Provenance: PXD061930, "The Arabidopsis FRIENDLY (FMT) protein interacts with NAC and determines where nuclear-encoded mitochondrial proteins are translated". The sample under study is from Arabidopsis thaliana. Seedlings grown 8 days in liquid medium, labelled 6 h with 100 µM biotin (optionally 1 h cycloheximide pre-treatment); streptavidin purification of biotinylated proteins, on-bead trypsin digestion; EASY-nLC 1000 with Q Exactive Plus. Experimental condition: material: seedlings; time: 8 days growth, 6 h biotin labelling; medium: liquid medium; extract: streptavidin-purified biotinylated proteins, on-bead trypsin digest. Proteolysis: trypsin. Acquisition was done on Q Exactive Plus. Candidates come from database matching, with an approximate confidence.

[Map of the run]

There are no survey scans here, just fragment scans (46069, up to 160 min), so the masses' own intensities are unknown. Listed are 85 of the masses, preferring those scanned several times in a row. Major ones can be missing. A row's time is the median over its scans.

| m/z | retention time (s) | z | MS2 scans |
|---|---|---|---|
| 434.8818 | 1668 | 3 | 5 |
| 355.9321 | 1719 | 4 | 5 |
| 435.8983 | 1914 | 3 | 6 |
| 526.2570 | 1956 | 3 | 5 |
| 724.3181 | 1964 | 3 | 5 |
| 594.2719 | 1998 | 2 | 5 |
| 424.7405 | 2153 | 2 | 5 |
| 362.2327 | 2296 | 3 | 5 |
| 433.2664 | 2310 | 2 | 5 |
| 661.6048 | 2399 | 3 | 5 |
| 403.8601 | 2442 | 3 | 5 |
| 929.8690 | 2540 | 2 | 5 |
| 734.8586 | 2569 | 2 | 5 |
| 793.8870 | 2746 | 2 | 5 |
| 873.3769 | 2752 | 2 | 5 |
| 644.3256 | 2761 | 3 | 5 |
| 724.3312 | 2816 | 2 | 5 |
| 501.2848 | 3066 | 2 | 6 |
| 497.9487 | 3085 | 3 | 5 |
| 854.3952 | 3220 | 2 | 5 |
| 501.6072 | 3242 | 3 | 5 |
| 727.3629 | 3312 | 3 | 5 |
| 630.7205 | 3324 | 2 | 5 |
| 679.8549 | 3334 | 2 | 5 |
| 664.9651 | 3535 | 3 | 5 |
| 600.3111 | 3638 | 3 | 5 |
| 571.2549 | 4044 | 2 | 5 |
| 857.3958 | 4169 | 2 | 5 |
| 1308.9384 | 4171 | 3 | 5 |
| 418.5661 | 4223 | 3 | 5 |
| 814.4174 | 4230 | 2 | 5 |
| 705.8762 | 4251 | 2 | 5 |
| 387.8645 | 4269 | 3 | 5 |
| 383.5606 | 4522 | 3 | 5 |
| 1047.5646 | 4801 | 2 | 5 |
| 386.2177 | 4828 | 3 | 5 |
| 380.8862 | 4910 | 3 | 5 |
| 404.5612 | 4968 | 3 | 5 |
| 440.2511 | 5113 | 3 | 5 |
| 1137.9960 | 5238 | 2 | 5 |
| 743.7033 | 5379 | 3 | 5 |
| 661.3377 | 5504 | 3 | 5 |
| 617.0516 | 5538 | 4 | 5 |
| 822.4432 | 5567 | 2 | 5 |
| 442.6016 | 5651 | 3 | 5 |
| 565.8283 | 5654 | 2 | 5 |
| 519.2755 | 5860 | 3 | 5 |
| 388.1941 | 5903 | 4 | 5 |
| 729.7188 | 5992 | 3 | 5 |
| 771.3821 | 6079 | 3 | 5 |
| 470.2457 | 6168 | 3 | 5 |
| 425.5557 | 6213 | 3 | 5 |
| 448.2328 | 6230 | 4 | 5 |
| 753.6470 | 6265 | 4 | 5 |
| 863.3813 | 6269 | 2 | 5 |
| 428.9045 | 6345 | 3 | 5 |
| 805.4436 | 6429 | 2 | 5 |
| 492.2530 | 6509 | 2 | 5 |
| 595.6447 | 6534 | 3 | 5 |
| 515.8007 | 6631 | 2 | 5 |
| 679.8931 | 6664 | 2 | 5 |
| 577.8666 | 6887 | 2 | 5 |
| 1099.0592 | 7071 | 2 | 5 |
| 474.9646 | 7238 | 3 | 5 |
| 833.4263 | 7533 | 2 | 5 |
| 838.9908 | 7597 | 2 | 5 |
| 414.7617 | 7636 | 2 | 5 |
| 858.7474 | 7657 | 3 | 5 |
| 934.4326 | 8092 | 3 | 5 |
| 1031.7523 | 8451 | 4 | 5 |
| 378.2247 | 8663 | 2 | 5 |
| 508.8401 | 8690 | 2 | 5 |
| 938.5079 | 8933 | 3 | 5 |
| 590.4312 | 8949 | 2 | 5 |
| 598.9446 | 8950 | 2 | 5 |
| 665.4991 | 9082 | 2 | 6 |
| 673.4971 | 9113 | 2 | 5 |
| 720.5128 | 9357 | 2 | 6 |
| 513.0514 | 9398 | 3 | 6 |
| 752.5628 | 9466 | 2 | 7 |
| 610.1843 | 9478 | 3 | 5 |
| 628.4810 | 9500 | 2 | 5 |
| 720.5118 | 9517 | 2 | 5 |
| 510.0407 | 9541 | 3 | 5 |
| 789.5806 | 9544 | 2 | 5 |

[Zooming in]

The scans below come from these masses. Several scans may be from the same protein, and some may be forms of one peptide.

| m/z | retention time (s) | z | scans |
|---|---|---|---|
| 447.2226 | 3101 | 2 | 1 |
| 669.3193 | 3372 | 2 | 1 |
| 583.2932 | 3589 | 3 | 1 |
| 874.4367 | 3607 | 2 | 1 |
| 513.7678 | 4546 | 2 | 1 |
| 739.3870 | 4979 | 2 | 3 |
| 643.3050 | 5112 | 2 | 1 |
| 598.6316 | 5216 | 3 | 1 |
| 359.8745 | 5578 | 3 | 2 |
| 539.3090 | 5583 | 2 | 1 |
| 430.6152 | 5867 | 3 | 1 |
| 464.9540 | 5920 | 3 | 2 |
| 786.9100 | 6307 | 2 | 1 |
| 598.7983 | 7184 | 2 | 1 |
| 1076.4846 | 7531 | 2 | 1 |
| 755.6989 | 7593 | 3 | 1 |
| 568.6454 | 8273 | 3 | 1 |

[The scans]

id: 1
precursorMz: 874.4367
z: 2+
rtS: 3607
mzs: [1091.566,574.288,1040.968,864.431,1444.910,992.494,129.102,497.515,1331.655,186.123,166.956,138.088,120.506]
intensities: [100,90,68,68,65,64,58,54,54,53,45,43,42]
First choice: GKDVQEVQSETEATVK
Posterior probability: 90%
Protein: Alpha,alpha-trehalose-phosphate synthase [UDP-forming] 5 (TPS5, O23617)
Assigned peaks: 864.431 y8 | 992.494 y9 | 1091.566 y10 | 186.123 b2 | 129.102 y1-H2O | 1331.655 y12-NH3

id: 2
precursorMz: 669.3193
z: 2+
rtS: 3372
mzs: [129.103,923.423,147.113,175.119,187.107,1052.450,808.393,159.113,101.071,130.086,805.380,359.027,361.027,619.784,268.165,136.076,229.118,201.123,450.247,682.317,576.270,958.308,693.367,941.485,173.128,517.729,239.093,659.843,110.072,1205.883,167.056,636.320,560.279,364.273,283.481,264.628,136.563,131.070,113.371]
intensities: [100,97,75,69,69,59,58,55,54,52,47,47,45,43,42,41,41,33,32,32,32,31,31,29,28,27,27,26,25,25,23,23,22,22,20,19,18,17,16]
First choice: VSVEN[Deamidated]DKDFQR
Posterior probability: 99%
Protein: Phosphoethanolamine N-methyltransferase 2 (NMT2, Q944H0)
Assigned peaks: 175.119 y1 | 450.247 y3 | 693.367 y5 | 808.393 y6 | 923.423 y7 | 576.270 y9²⁺ | 619.784 y10²⁺ | 187.107 b2 | 517.729 y8-H2O²⁺ | 268.165 b3-H2O | 159.113 a2 | 101.071 imm(Q)

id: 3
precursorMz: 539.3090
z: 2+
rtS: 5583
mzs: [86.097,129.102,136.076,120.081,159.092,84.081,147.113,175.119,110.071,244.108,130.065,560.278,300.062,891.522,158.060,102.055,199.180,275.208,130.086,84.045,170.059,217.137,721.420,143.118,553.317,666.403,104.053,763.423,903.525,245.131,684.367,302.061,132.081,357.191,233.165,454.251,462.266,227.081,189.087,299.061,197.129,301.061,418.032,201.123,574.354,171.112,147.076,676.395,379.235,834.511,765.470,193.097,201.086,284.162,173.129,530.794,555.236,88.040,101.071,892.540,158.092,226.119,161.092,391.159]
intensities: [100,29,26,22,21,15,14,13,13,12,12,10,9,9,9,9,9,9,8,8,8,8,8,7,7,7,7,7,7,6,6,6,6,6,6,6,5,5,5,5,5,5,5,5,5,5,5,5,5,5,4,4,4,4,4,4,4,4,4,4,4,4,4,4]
First choice: WGLFIADKK
Posterior probability: 99%
Protein: Phosphoethanolamine N-methyltransferase 2 (NMT2, Q944H0)
Assigned peaks: 147.113 y1 | 275.208 y2 | 574.354 y5 | 721.420 y6 | 834.511 y7 | 891.522 y8 | 244.108 b2 | 357.191 b3 | 129.102 y1-H2O | 130.086 y1-NH3 | 530.794 prec-NH3²⁺ | 84.081 imm(K-NH3) | 86.097 imm(L/I) | 88.040 imm(D) | 120.081 imm(F) | 159.092 imm(W)

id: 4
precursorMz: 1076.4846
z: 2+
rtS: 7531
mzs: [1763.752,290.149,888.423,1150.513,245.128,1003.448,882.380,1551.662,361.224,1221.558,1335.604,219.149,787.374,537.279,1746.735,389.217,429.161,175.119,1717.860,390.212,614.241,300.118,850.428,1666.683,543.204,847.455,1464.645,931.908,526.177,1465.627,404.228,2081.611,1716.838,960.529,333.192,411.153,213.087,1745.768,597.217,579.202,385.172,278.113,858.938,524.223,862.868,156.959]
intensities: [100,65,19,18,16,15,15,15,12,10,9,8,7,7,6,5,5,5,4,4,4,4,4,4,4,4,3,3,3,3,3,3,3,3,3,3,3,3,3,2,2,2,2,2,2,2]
First choice: AAFVPDSENAFDTSYFQSR
Posterior probability: 99%
Protein: Probable serine/threonine protein kinase IRE3 (IRE3, F4HYG2)
Assigned peaks: 175.119 y1 | 390.212 y3 | 537.279 y4 | 787.374 y6 | 888.423 y7 | 1003.448 y8 | 1150.513 y9 | 1221.558 y10 | 1335.604 y11 | 1464.645 y12 | 1551.662 y13 | 1666.683 y14 | 1763.752 y15 | 882.380 y15²⁺ | 931.908 y16²⁺ | 290.149 b3 | 389.217 b4 | 245.128 y2-NH3 | 1746.735 y15-NH3 | 1745.768 b16-NH3 | 361.224 a4 | 213.087 int PD | 300.118 int PDS | 429.161 int PDSE | 543.204 int PDSEN | 614.241 int PDSENA

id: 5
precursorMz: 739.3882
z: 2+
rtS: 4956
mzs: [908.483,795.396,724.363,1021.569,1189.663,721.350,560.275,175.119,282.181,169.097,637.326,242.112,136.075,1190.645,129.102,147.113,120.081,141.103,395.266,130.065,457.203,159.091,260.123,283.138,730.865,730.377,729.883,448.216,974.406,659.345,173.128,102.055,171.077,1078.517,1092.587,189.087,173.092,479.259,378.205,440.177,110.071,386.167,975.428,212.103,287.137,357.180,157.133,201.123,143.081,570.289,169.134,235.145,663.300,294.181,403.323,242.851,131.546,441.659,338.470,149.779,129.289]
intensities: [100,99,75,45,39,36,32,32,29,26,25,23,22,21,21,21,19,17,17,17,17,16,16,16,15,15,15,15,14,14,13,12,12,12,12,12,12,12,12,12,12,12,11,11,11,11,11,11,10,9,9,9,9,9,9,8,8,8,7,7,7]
First choice: SSNPALLASGTGQFK
Posterior probability: 99%
Protein: Probable serine/threonine protein kinase IRE3 (IRE3, F4HYG2)
Assigned peaks: 147.113 y1 | 294.181 y2 | 479.259 y4 | 637.326 y6 | 724.363 y7 | 795.396 y8 | 908.483 y9 | 1021.569 y10 | 1189.663 y12 | 386.167 b4 | 457.203 b5 | 570.289 b6 | 129.102 y1-H2O | 440.177 b5-NH3 | 730.377 prec-H2O²⁺ | 730.865 prec-NH3²⁺ | 141.103 int PA-CO | 169.097 int PA | 212.103 int NP | 282.181 int PAL | 283.138 int NPA | 287.137 int TGQ | 395.266 int PALL | 120.081 imm(F)

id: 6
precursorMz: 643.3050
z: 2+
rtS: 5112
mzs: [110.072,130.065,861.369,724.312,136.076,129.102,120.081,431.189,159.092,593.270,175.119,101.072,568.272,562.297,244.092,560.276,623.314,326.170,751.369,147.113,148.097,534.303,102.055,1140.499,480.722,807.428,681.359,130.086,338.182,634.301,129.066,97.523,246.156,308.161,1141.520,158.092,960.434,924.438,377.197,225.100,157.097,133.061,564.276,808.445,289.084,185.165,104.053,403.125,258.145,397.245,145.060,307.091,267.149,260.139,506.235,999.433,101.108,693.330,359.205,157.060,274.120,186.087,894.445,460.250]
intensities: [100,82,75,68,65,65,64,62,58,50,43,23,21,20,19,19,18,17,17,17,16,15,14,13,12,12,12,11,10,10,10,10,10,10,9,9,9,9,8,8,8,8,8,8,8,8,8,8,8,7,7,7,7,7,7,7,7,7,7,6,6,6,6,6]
First choice: [Gln->pyro-Glu]-QTIVHMSEMAR
Posterior probability: 99%
Protein: Cytochrome P450, family 706, subfamily A, polypeptide 1 (CYP706A1, F4JLY4)
Assigned peaks: 175.119 y1 | 246.156 y2 | 377.197 y3 | 506.235 y4 | 593.270 y5 | 724.312 y6 | 861.369 y7 | 431.189 y7²⁺ | 960.434 y8 | 480.722 y8²⁺ | 326.170 b3 | 562.297 b5 | 693.330 b6 | 158.092 y1-NH3 | 308.161 b3-H2O | 534.303 a5 | 634.301 prec-H2O²⁺ | 101.072 imm(Q) | 102.055 imm(E) | 104.053 imm(M) | 110.072 imm(H)

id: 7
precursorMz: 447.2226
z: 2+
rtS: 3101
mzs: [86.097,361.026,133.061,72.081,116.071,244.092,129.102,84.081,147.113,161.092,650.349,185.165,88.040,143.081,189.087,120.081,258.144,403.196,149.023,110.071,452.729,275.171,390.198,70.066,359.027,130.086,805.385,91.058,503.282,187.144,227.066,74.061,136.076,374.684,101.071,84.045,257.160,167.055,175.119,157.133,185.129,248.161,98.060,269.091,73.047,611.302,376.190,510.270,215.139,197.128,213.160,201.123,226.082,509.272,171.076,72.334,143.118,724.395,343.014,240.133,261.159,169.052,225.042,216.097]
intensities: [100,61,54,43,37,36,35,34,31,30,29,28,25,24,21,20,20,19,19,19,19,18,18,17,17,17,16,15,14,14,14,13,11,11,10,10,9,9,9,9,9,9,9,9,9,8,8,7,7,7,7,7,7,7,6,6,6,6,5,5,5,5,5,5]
First choice: DQFLDQK
Posterior probability: 98%
Protein: Alpha,alpha-trehalose-phosphate synthase [UDP-forming] 5 (TPS5, O23617)
Assigned peaks: 147.113 y1 | 275.171 y2 | 390.198 y3 | 503.282 y4 | 650.349 y5 | 244.092 b2 | 129.102 y1-H2O | 130.086 y1-NH3 | 257.160 y2-H2O | 258.144 y2-NH3 | 226.082 b2-H2O | 227.066 b2-NH3 | 88.040 a1 | 216.097 a2 | 84.045 imm(Q-NH3) | 84.081 imm(K-NH3) | 86.097 imm(L/I) | 101.071 imm(Q) | 120.081 imm(F)

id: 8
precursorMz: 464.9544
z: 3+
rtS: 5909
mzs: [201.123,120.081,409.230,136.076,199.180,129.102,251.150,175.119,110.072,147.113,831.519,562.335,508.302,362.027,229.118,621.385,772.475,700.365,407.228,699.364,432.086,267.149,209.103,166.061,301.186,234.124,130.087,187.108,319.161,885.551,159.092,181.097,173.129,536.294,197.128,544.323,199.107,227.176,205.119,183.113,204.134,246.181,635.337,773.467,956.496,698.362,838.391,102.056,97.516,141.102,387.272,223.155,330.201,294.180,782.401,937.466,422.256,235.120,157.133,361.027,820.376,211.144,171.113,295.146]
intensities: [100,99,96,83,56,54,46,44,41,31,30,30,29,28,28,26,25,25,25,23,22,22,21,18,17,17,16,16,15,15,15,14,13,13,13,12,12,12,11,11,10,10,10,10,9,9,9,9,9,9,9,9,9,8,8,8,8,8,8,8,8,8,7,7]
First choice: LHPTLPLLVPHR
Posterior probability: 99%
Protein: Cytochrome P450, family 706, subfamily A, polypeptide 1 (CYP706A1, F4JLY4)
Assigned peaks: 175.119 y1 | 409.230 y3 | 205.119 y3²⁺ | 508.302 y4 | 621.385 y5 | 831.519 y7 | 251.150 b2 | 562.335 b5 | 330.201 b6²⁺ | 772.475 b7 | 885.551 b8 | 544.323 b5-H2O | 223.155 a2 | 110.072 imm(H)

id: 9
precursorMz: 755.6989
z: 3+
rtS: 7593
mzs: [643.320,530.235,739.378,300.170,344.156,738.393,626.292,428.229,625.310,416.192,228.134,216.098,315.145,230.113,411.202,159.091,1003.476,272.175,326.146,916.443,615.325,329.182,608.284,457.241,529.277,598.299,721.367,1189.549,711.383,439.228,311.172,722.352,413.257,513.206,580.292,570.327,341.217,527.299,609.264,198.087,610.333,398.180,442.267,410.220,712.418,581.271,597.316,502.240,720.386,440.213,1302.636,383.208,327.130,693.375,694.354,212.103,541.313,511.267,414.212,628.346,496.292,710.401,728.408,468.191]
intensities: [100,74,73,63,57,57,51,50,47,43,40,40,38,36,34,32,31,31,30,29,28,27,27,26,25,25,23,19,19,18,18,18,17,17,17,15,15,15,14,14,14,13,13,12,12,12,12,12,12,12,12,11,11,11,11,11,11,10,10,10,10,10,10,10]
First choice: INTYGGEDILWSPYGTHWR
Posterior probability: 90%
Protein: Cytochrome P450, family 706, subfamily A, polypeptide 1 (CYP706A1, F4JLY4)
Assigned peaks: 916.443 y7 | 1003.476 y8 | 502.240 y8²⁺ | 1189.549 y9 | 1302.636 y10 | 228.134 b2 | 329.182 b3 | 311.172 b3-H2O | 159.091 imm(W)

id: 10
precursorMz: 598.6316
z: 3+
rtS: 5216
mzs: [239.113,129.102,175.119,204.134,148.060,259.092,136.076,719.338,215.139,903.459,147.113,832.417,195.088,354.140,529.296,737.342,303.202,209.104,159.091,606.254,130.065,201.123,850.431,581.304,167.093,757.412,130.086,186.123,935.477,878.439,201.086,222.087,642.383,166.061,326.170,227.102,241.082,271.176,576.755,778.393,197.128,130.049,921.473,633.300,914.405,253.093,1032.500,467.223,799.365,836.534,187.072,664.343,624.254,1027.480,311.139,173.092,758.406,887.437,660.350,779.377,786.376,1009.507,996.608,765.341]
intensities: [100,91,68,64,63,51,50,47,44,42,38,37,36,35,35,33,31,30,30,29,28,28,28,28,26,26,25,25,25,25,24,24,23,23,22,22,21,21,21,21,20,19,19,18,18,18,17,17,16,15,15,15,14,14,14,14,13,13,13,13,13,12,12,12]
First choice: THDITFANHDLPEVGK
Posterior probability: 99%
Protein: Cytochrome P450, family 706, subfamily A, polypeptide 1 (CYP706A1, F4JLY4)
Assigned peaks: 147.113 y1 | 204.134 y2 | 303.202 y3 | 529.296 y5 | 642.383 y6 | 757.412 y7 | 664.343 y12²⁺ | 778.393 y14²⁺ | 239.113 b2 | 354.140 b3 | 467.223 b4 | 786.376 b7 | 576.755 b10²⁺ | 633.300 b11²⁺ | 129.102 y1-H2O | 130.086 y1-NH3 | 186.123 y2-H2O | 737.342 b13-H2O²⁺ | 326.170 int DLP

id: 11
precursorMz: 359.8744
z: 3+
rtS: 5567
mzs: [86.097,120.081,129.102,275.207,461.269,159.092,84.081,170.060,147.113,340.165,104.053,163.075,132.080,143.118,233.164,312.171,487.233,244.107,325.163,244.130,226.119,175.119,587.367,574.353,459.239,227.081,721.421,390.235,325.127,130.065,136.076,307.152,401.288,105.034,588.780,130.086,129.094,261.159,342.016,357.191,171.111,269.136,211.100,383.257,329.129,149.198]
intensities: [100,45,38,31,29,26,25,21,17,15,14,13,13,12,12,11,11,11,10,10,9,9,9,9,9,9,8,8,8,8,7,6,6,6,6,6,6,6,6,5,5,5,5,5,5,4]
The same neutral mass as scan 3, in a different charge state and at about the same time. The peaks in common include scan 3's b2, b3, y1, y2, y5 and y6.
First choice: WGLFIADKK
Posterior probability: 99%
Protein: Phosphoethanolamine N-methyltransferase 2 (NMT2, Q944H0)
Assigned peaks: 147.113 y1 | 275.207 y2 | 390.235 y3 | 461.269 y4 | 574.353 y5 | 721.421 y6 | 244.107 b2 | 357.191 b3 | 129.102 y1-H2O | 130.086 y1-NH3 | 143.118 int GL-CO | 171.111 int GL | 233.164 int LF-CO | 244.130 int DK | 261.159 int LF | 84.081 imm(K-NH3) | 86.097 imm(L/I) | 120.081 imm(F) | 159.092 imm(W)

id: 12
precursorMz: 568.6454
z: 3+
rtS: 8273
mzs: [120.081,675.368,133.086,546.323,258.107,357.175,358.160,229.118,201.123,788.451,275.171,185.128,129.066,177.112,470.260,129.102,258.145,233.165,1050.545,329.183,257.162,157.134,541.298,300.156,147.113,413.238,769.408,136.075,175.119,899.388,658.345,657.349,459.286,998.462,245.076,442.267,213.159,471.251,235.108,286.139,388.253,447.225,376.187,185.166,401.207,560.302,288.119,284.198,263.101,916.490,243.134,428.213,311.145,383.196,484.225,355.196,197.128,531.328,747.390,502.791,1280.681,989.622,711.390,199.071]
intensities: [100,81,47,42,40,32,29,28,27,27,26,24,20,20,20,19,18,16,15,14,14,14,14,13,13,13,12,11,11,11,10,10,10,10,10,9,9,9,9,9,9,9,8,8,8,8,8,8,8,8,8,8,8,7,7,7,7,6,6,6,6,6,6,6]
First choice: AGEVIALDFIESAIQK
Posterior probability: 99%
Protein: Phosphoethanolamine N-methyltransferase 2 (NMT2, Q944H0)
Assigned peaks: 147.113 y1 | 275.171 y2 | 388.253 y3 | 459.286 y4 | 546.323 y5 | 675.368 y6 | 788.451 y7 | 1050.545 y9 | 129.066 b2 | 258.107 b3 | 357.175 b4 | 470.260 b5 | 541.298 b6 | 769.408 b8 | 129.102 y1-H2O | 257.162 y2-H2O | 258.145 y2-NH3 | 442.267 y4-NH3 | 657.349 y6-H2O | 658.345 y6-NH3 | 329.183 y6-H2O²⁺ | 157.134 int IA-CO | 185.128 int IA | 185.166 int VI-CO | 201.123 int EV-CO | 213.159 int VI | 229.118 int EV | 235.108 int DF-CO | 243.134 int IE | 263.101 int DF | 284.198 int VIA | 286.139 int GEV | 288.119 int ESA | 300.156 int ALD | 376.187 int LDF | 413.238 int EVIA | 447.225 int ALDF | 120.081 imm(F)

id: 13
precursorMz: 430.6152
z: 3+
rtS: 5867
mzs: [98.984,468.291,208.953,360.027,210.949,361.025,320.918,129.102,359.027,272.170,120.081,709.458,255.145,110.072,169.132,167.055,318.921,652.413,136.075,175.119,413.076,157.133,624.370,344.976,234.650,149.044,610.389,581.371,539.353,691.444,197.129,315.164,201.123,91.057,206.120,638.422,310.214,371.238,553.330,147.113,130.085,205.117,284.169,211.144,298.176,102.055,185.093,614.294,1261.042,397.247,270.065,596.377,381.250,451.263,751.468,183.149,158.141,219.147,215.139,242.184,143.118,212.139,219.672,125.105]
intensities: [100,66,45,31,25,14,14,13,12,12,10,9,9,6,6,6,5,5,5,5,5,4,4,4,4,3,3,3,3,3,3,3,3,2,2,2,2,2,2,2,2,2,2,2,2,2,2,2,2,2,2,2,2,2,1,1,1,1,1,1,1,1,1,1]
First choice: LKSPLVAIPVPR
Posterior probability: 95%
Other possibilities: LKSPLVALPVPR (5%)
Protein: Cytochrome P450, family 706, subfamily A, polypeptide 1 (CYP706A1, F4JLY4)
Assigned peaks for the leading candidate: 175.119 y1 | 272.170 y2 | 371.238 y3 | 468.291 y4 | 234.650 y4²⁺ | 581.371 y5 | 652.413 y6 | 751.468 y7 | 242.184 b2 | 539.353 b5 | 638.422 b6 | 709.458 b7 | 255.145 y2-NH3 | 451.263 y4-NH3 | 691.444 b7-H2O | 298.176 int SPL | 381.250 int PLVA

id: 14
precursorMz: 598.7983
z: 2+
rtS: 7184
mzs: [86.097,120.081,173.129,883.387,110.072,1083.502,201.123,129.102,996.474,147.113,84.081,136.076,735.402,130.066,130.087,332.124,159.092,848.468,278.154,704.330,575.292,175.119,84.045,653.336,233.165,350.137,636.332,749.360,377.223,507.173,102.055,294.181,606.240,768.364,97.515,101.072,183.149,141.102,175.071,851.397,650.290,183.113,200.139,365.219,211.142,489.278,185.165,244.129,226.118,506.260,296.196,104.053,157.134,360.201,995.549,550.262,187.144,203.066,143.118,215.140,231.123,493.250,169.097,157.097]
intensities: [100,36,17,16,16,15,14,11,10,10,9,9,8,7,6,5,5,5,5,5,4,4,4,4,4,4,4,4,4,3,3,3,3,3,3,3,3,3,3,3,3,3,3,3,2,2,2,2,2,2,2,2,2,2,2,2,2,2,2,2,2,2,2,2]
First choice: ISIDDFEVMK
Posterior probability: 99%
Protein: Probable serine/threonine protein kinase IRE3 (IRE3, F4HYG2)
Assigned peaks: 147.113 y1 | 278.154 y2 | 377.223 y3 | 506.260 y4 | 653.336 y5 | 768.364 y6 | 883.387 y7 | 996.474 y8 | 1083.502 y9 | 201.123 b2 | 129.102 y1-H2O | 130.087 y1-NH3 | 360.201 y3-NH3 | 183.113 b2-H2O | 296.196 b3-H2O | 173.129 a2 | 507.173 int DDFE | 84.045 imm(E-H2O) | 84.081 imm(K-NH3) | 86.097 imm(L/I) | 102.055 imm(E) | 104.053 imm(M) | 120.081 imm(F)

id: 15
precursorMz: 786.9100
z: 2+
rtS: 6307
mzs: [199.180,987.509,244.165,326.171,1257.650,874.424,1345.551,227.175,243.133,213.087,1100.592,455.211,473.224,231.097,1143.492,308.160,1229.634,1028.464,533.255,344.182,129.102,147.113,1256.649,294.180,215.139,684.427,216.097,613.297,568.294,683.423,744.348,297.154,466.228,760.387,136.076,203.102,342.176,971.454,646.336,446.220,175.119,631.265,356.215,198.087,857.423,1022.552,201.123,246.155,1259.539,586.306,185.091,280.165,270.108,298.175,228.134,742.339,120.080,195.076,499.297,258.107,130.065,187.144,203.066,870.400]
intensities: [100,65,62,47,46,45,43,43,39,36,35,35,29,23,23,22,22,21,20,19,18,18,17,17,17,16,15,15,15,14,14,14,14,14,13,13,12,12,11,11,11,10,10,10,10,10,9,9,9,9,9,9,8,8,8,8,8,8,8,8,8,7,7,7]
First choice: ETIEILNNLSSDPK
Posterior probability: 99%
Protein: Alpha,alpha-trehalose-phosphate synthase [UDP-forming] 5 (TPS5, O23617)
Assigned peaks: 147.113 y1 | 244.165 y2 | 446.220 y4 | 533.255 y5 | 646.336 y6 | 760.387 y7 | 874.424 y8 | 987.509 y9 | 1100.592 y10 | 1229.634 y11 | 231.097 b2 | 344.182 b3 | 473.224 b4 | 586.306 b5 | 129.102 y1-H2O | 213.087 b2-H2O | 326.171 b3-H2O | 455.211 b4-H2O | 568.294 b5-H2O | 1022.552 b9-H2O | 203.102 a2 | 187.144 int TI-CO | 199.180 int IL-CO | 201.123 int LS | 203.066 int SD | 215.139 int TI | 227.175 int IL | 228.134 int LN | 243.133 int IE | 342.176 int LNN | 356.215 int IEI

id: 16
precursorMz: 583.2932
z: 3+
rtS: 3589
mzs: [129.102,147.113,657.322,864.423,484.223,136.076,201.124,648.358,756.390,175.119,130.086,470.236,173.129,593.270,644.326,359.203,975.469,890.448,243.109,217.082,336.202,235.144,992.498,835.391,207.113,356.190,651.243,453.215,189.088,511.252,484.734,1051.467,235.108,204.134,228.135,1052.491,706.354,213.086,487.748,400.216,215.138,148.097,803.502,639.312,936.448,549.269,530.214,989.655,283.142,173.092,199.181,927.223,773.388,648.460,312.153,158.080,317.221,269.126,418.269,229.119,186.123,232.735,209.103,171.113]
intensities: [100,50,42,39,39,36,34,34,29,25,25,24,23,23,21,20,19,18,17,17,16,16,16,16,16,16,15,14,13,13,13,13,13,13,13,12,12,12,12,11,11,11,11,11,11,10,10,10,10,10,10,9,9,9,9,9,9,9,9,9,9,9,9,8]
The same neutral mass as scan 1, at another charge and at about the same time. Recurring here: that scan's b2, y8 and y9.
First choice: GKDVQEVQSETEATVK
Posterior probability: 99%
Protein: Alpha,alpha-trehalose-phosphate synthase [UDP-forming] 5 (TPS5, O23617)
Assigned peaks: 147.113 y1 | 418.269 y4 | 648.358 y6 | 864.423 y8 | 992.498 y9 | 186.123 b2 | 400.216 b4 | 657.322 b6 | 756.390 b7 | 129.102 y1-H2O | 130.086 y1-NH3 | 201.124 y4-NH3²⁺ | 975.469 y9-NH3 | 487.748 y9-H2O²⁺ | 283.142 b3-H2O | 511.252 b5-NH3 | 639.312 b6-H2O

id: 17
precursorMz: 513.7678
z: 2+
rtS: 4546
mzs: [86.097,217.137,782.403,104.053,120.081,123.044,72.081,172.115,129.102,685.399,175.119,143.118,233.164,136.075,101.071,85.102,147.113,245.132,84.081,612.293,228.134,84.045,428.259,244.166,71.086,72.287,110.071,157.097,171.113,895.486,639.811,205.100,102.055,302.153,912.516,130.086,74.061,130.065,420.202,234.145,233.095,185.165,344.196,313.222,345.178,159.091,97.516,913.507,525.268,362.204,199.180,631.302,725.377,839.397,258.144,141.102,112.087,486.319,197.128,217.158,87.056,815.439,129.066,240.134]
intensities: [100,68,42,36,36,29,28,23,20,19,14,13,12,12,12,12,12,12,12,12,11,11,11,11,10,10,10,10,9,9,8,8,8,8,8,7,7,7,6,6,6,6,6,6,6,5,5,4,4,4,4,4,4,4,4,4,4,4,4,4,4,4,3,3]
First choice: MLGLSYQSK
Posterior probability: 99%
Protein: Alpha,alpha-trehalose-phosphate synthase [UDP-forming] 5 (TPS5, O23617)
Assigned peaks: 147.113 y1 | 234.145 y2 | 362.204 y3 | 525.268 y4 | 612.293 y5 | 725.377 y6 | 782.403 y7 | 895.486 y8 | 245.132 b2 | 302.153 b3 | 129.102 y1-H2O | 130.086 y1-NH3 | 344.196 y3-H2O | 345.178 y3-NH3 | 217.137 a2 | 143.118 int LG-CO | 171.113 int LG | 240.134 int GLS-H2O | 258.144 int GLS | 84.045 imm(Q-NH3) | 84.081 imm(K-NH3) | 86.097 imm(L/I) | 101.071 imm(Q) | 104.053 imm(M) | 136.075 imm(Y)

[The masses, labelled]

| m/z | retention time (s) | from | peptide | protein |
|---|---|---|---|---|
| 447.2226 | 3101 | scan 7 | DQFLDQK | TPS5 |
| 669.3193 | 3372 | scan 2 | VSVEN[Deamidated]DKDFQR | NMT2 |
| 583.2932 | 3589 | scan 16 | GKDVQEVQSETEATVK | TPS5 |
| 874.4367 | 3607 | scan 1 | GKDVQEVQSETEATVK | TPS5 |
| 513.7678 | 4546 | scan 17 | MLGLSYQSK | TPS5 |
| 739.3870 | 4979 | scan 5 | SSNPALLASGTGQFK | IRE3 |
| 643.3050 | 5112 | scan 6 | [Gln->pyro-Glu]-QTIVHMSEMAR | CYP706A1 |
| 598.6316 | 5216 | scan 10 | THDITFANHDLPEVGK | CYP706A1 |
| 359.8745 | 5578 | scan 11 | WGLFIADKK | NMT2 |
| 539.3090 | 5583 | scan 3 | WGLFIADKK | NMT2 |
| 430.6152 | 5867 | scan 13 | LKSPLVAIPVPR | CYP706A1 |
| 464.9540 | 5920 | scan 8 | LHPTLPLLVPHR | CYP706A1 |
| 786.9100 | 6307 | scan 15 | ETIEILNNLSSDPK | TPS5 |
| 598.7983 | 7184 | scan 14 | ISIDDFEVMK | IRE3 |
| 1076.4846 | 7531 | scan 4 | AAFVPDSENAFDTSYFQSR | IRE3 |
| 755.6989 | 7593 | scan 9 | INTYGGEDILWSPYGTHWR | CYP706A1 |
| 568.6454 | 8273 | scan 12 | AGEVIALDFIESAIQK | NMT2 |

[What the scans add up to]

- Scans 1, 7, 15, 16 and 17: 4 peptides of Alpha,alpha-trehalose-phosphate synthase [UDP-forming] 5 (TPS5, O23617). These scans cover residues 276-284, 329-335, 383-398 and 615-628 of its 862 residues.
- Scans 2, 3, 11 and 12: 3 peptides of Phosphoethanolamine N-methyltransferase 2 (NMT2, Q944H0). These scans cover residues 75-90, 229-239 and 483-491 of its 491 residues.
- Scans 4, 5 and 14: 3 peptides of Probable serine/threonine protein kinase IRE3 (IRE3, F4HYG2). These scans cover residues 171-185, 823-832 and 1124-1142 of its 1235 residues.
- Scans 6, 8, 9, 10 and 13: 5 peptides of Cytochrome P450, family 706, subfamily A, polypeptide 1 (CYP706A1, F4JLY4). These scans cover residues 144-178, 207-217, 416-427 and 537-548 of its 557 residues.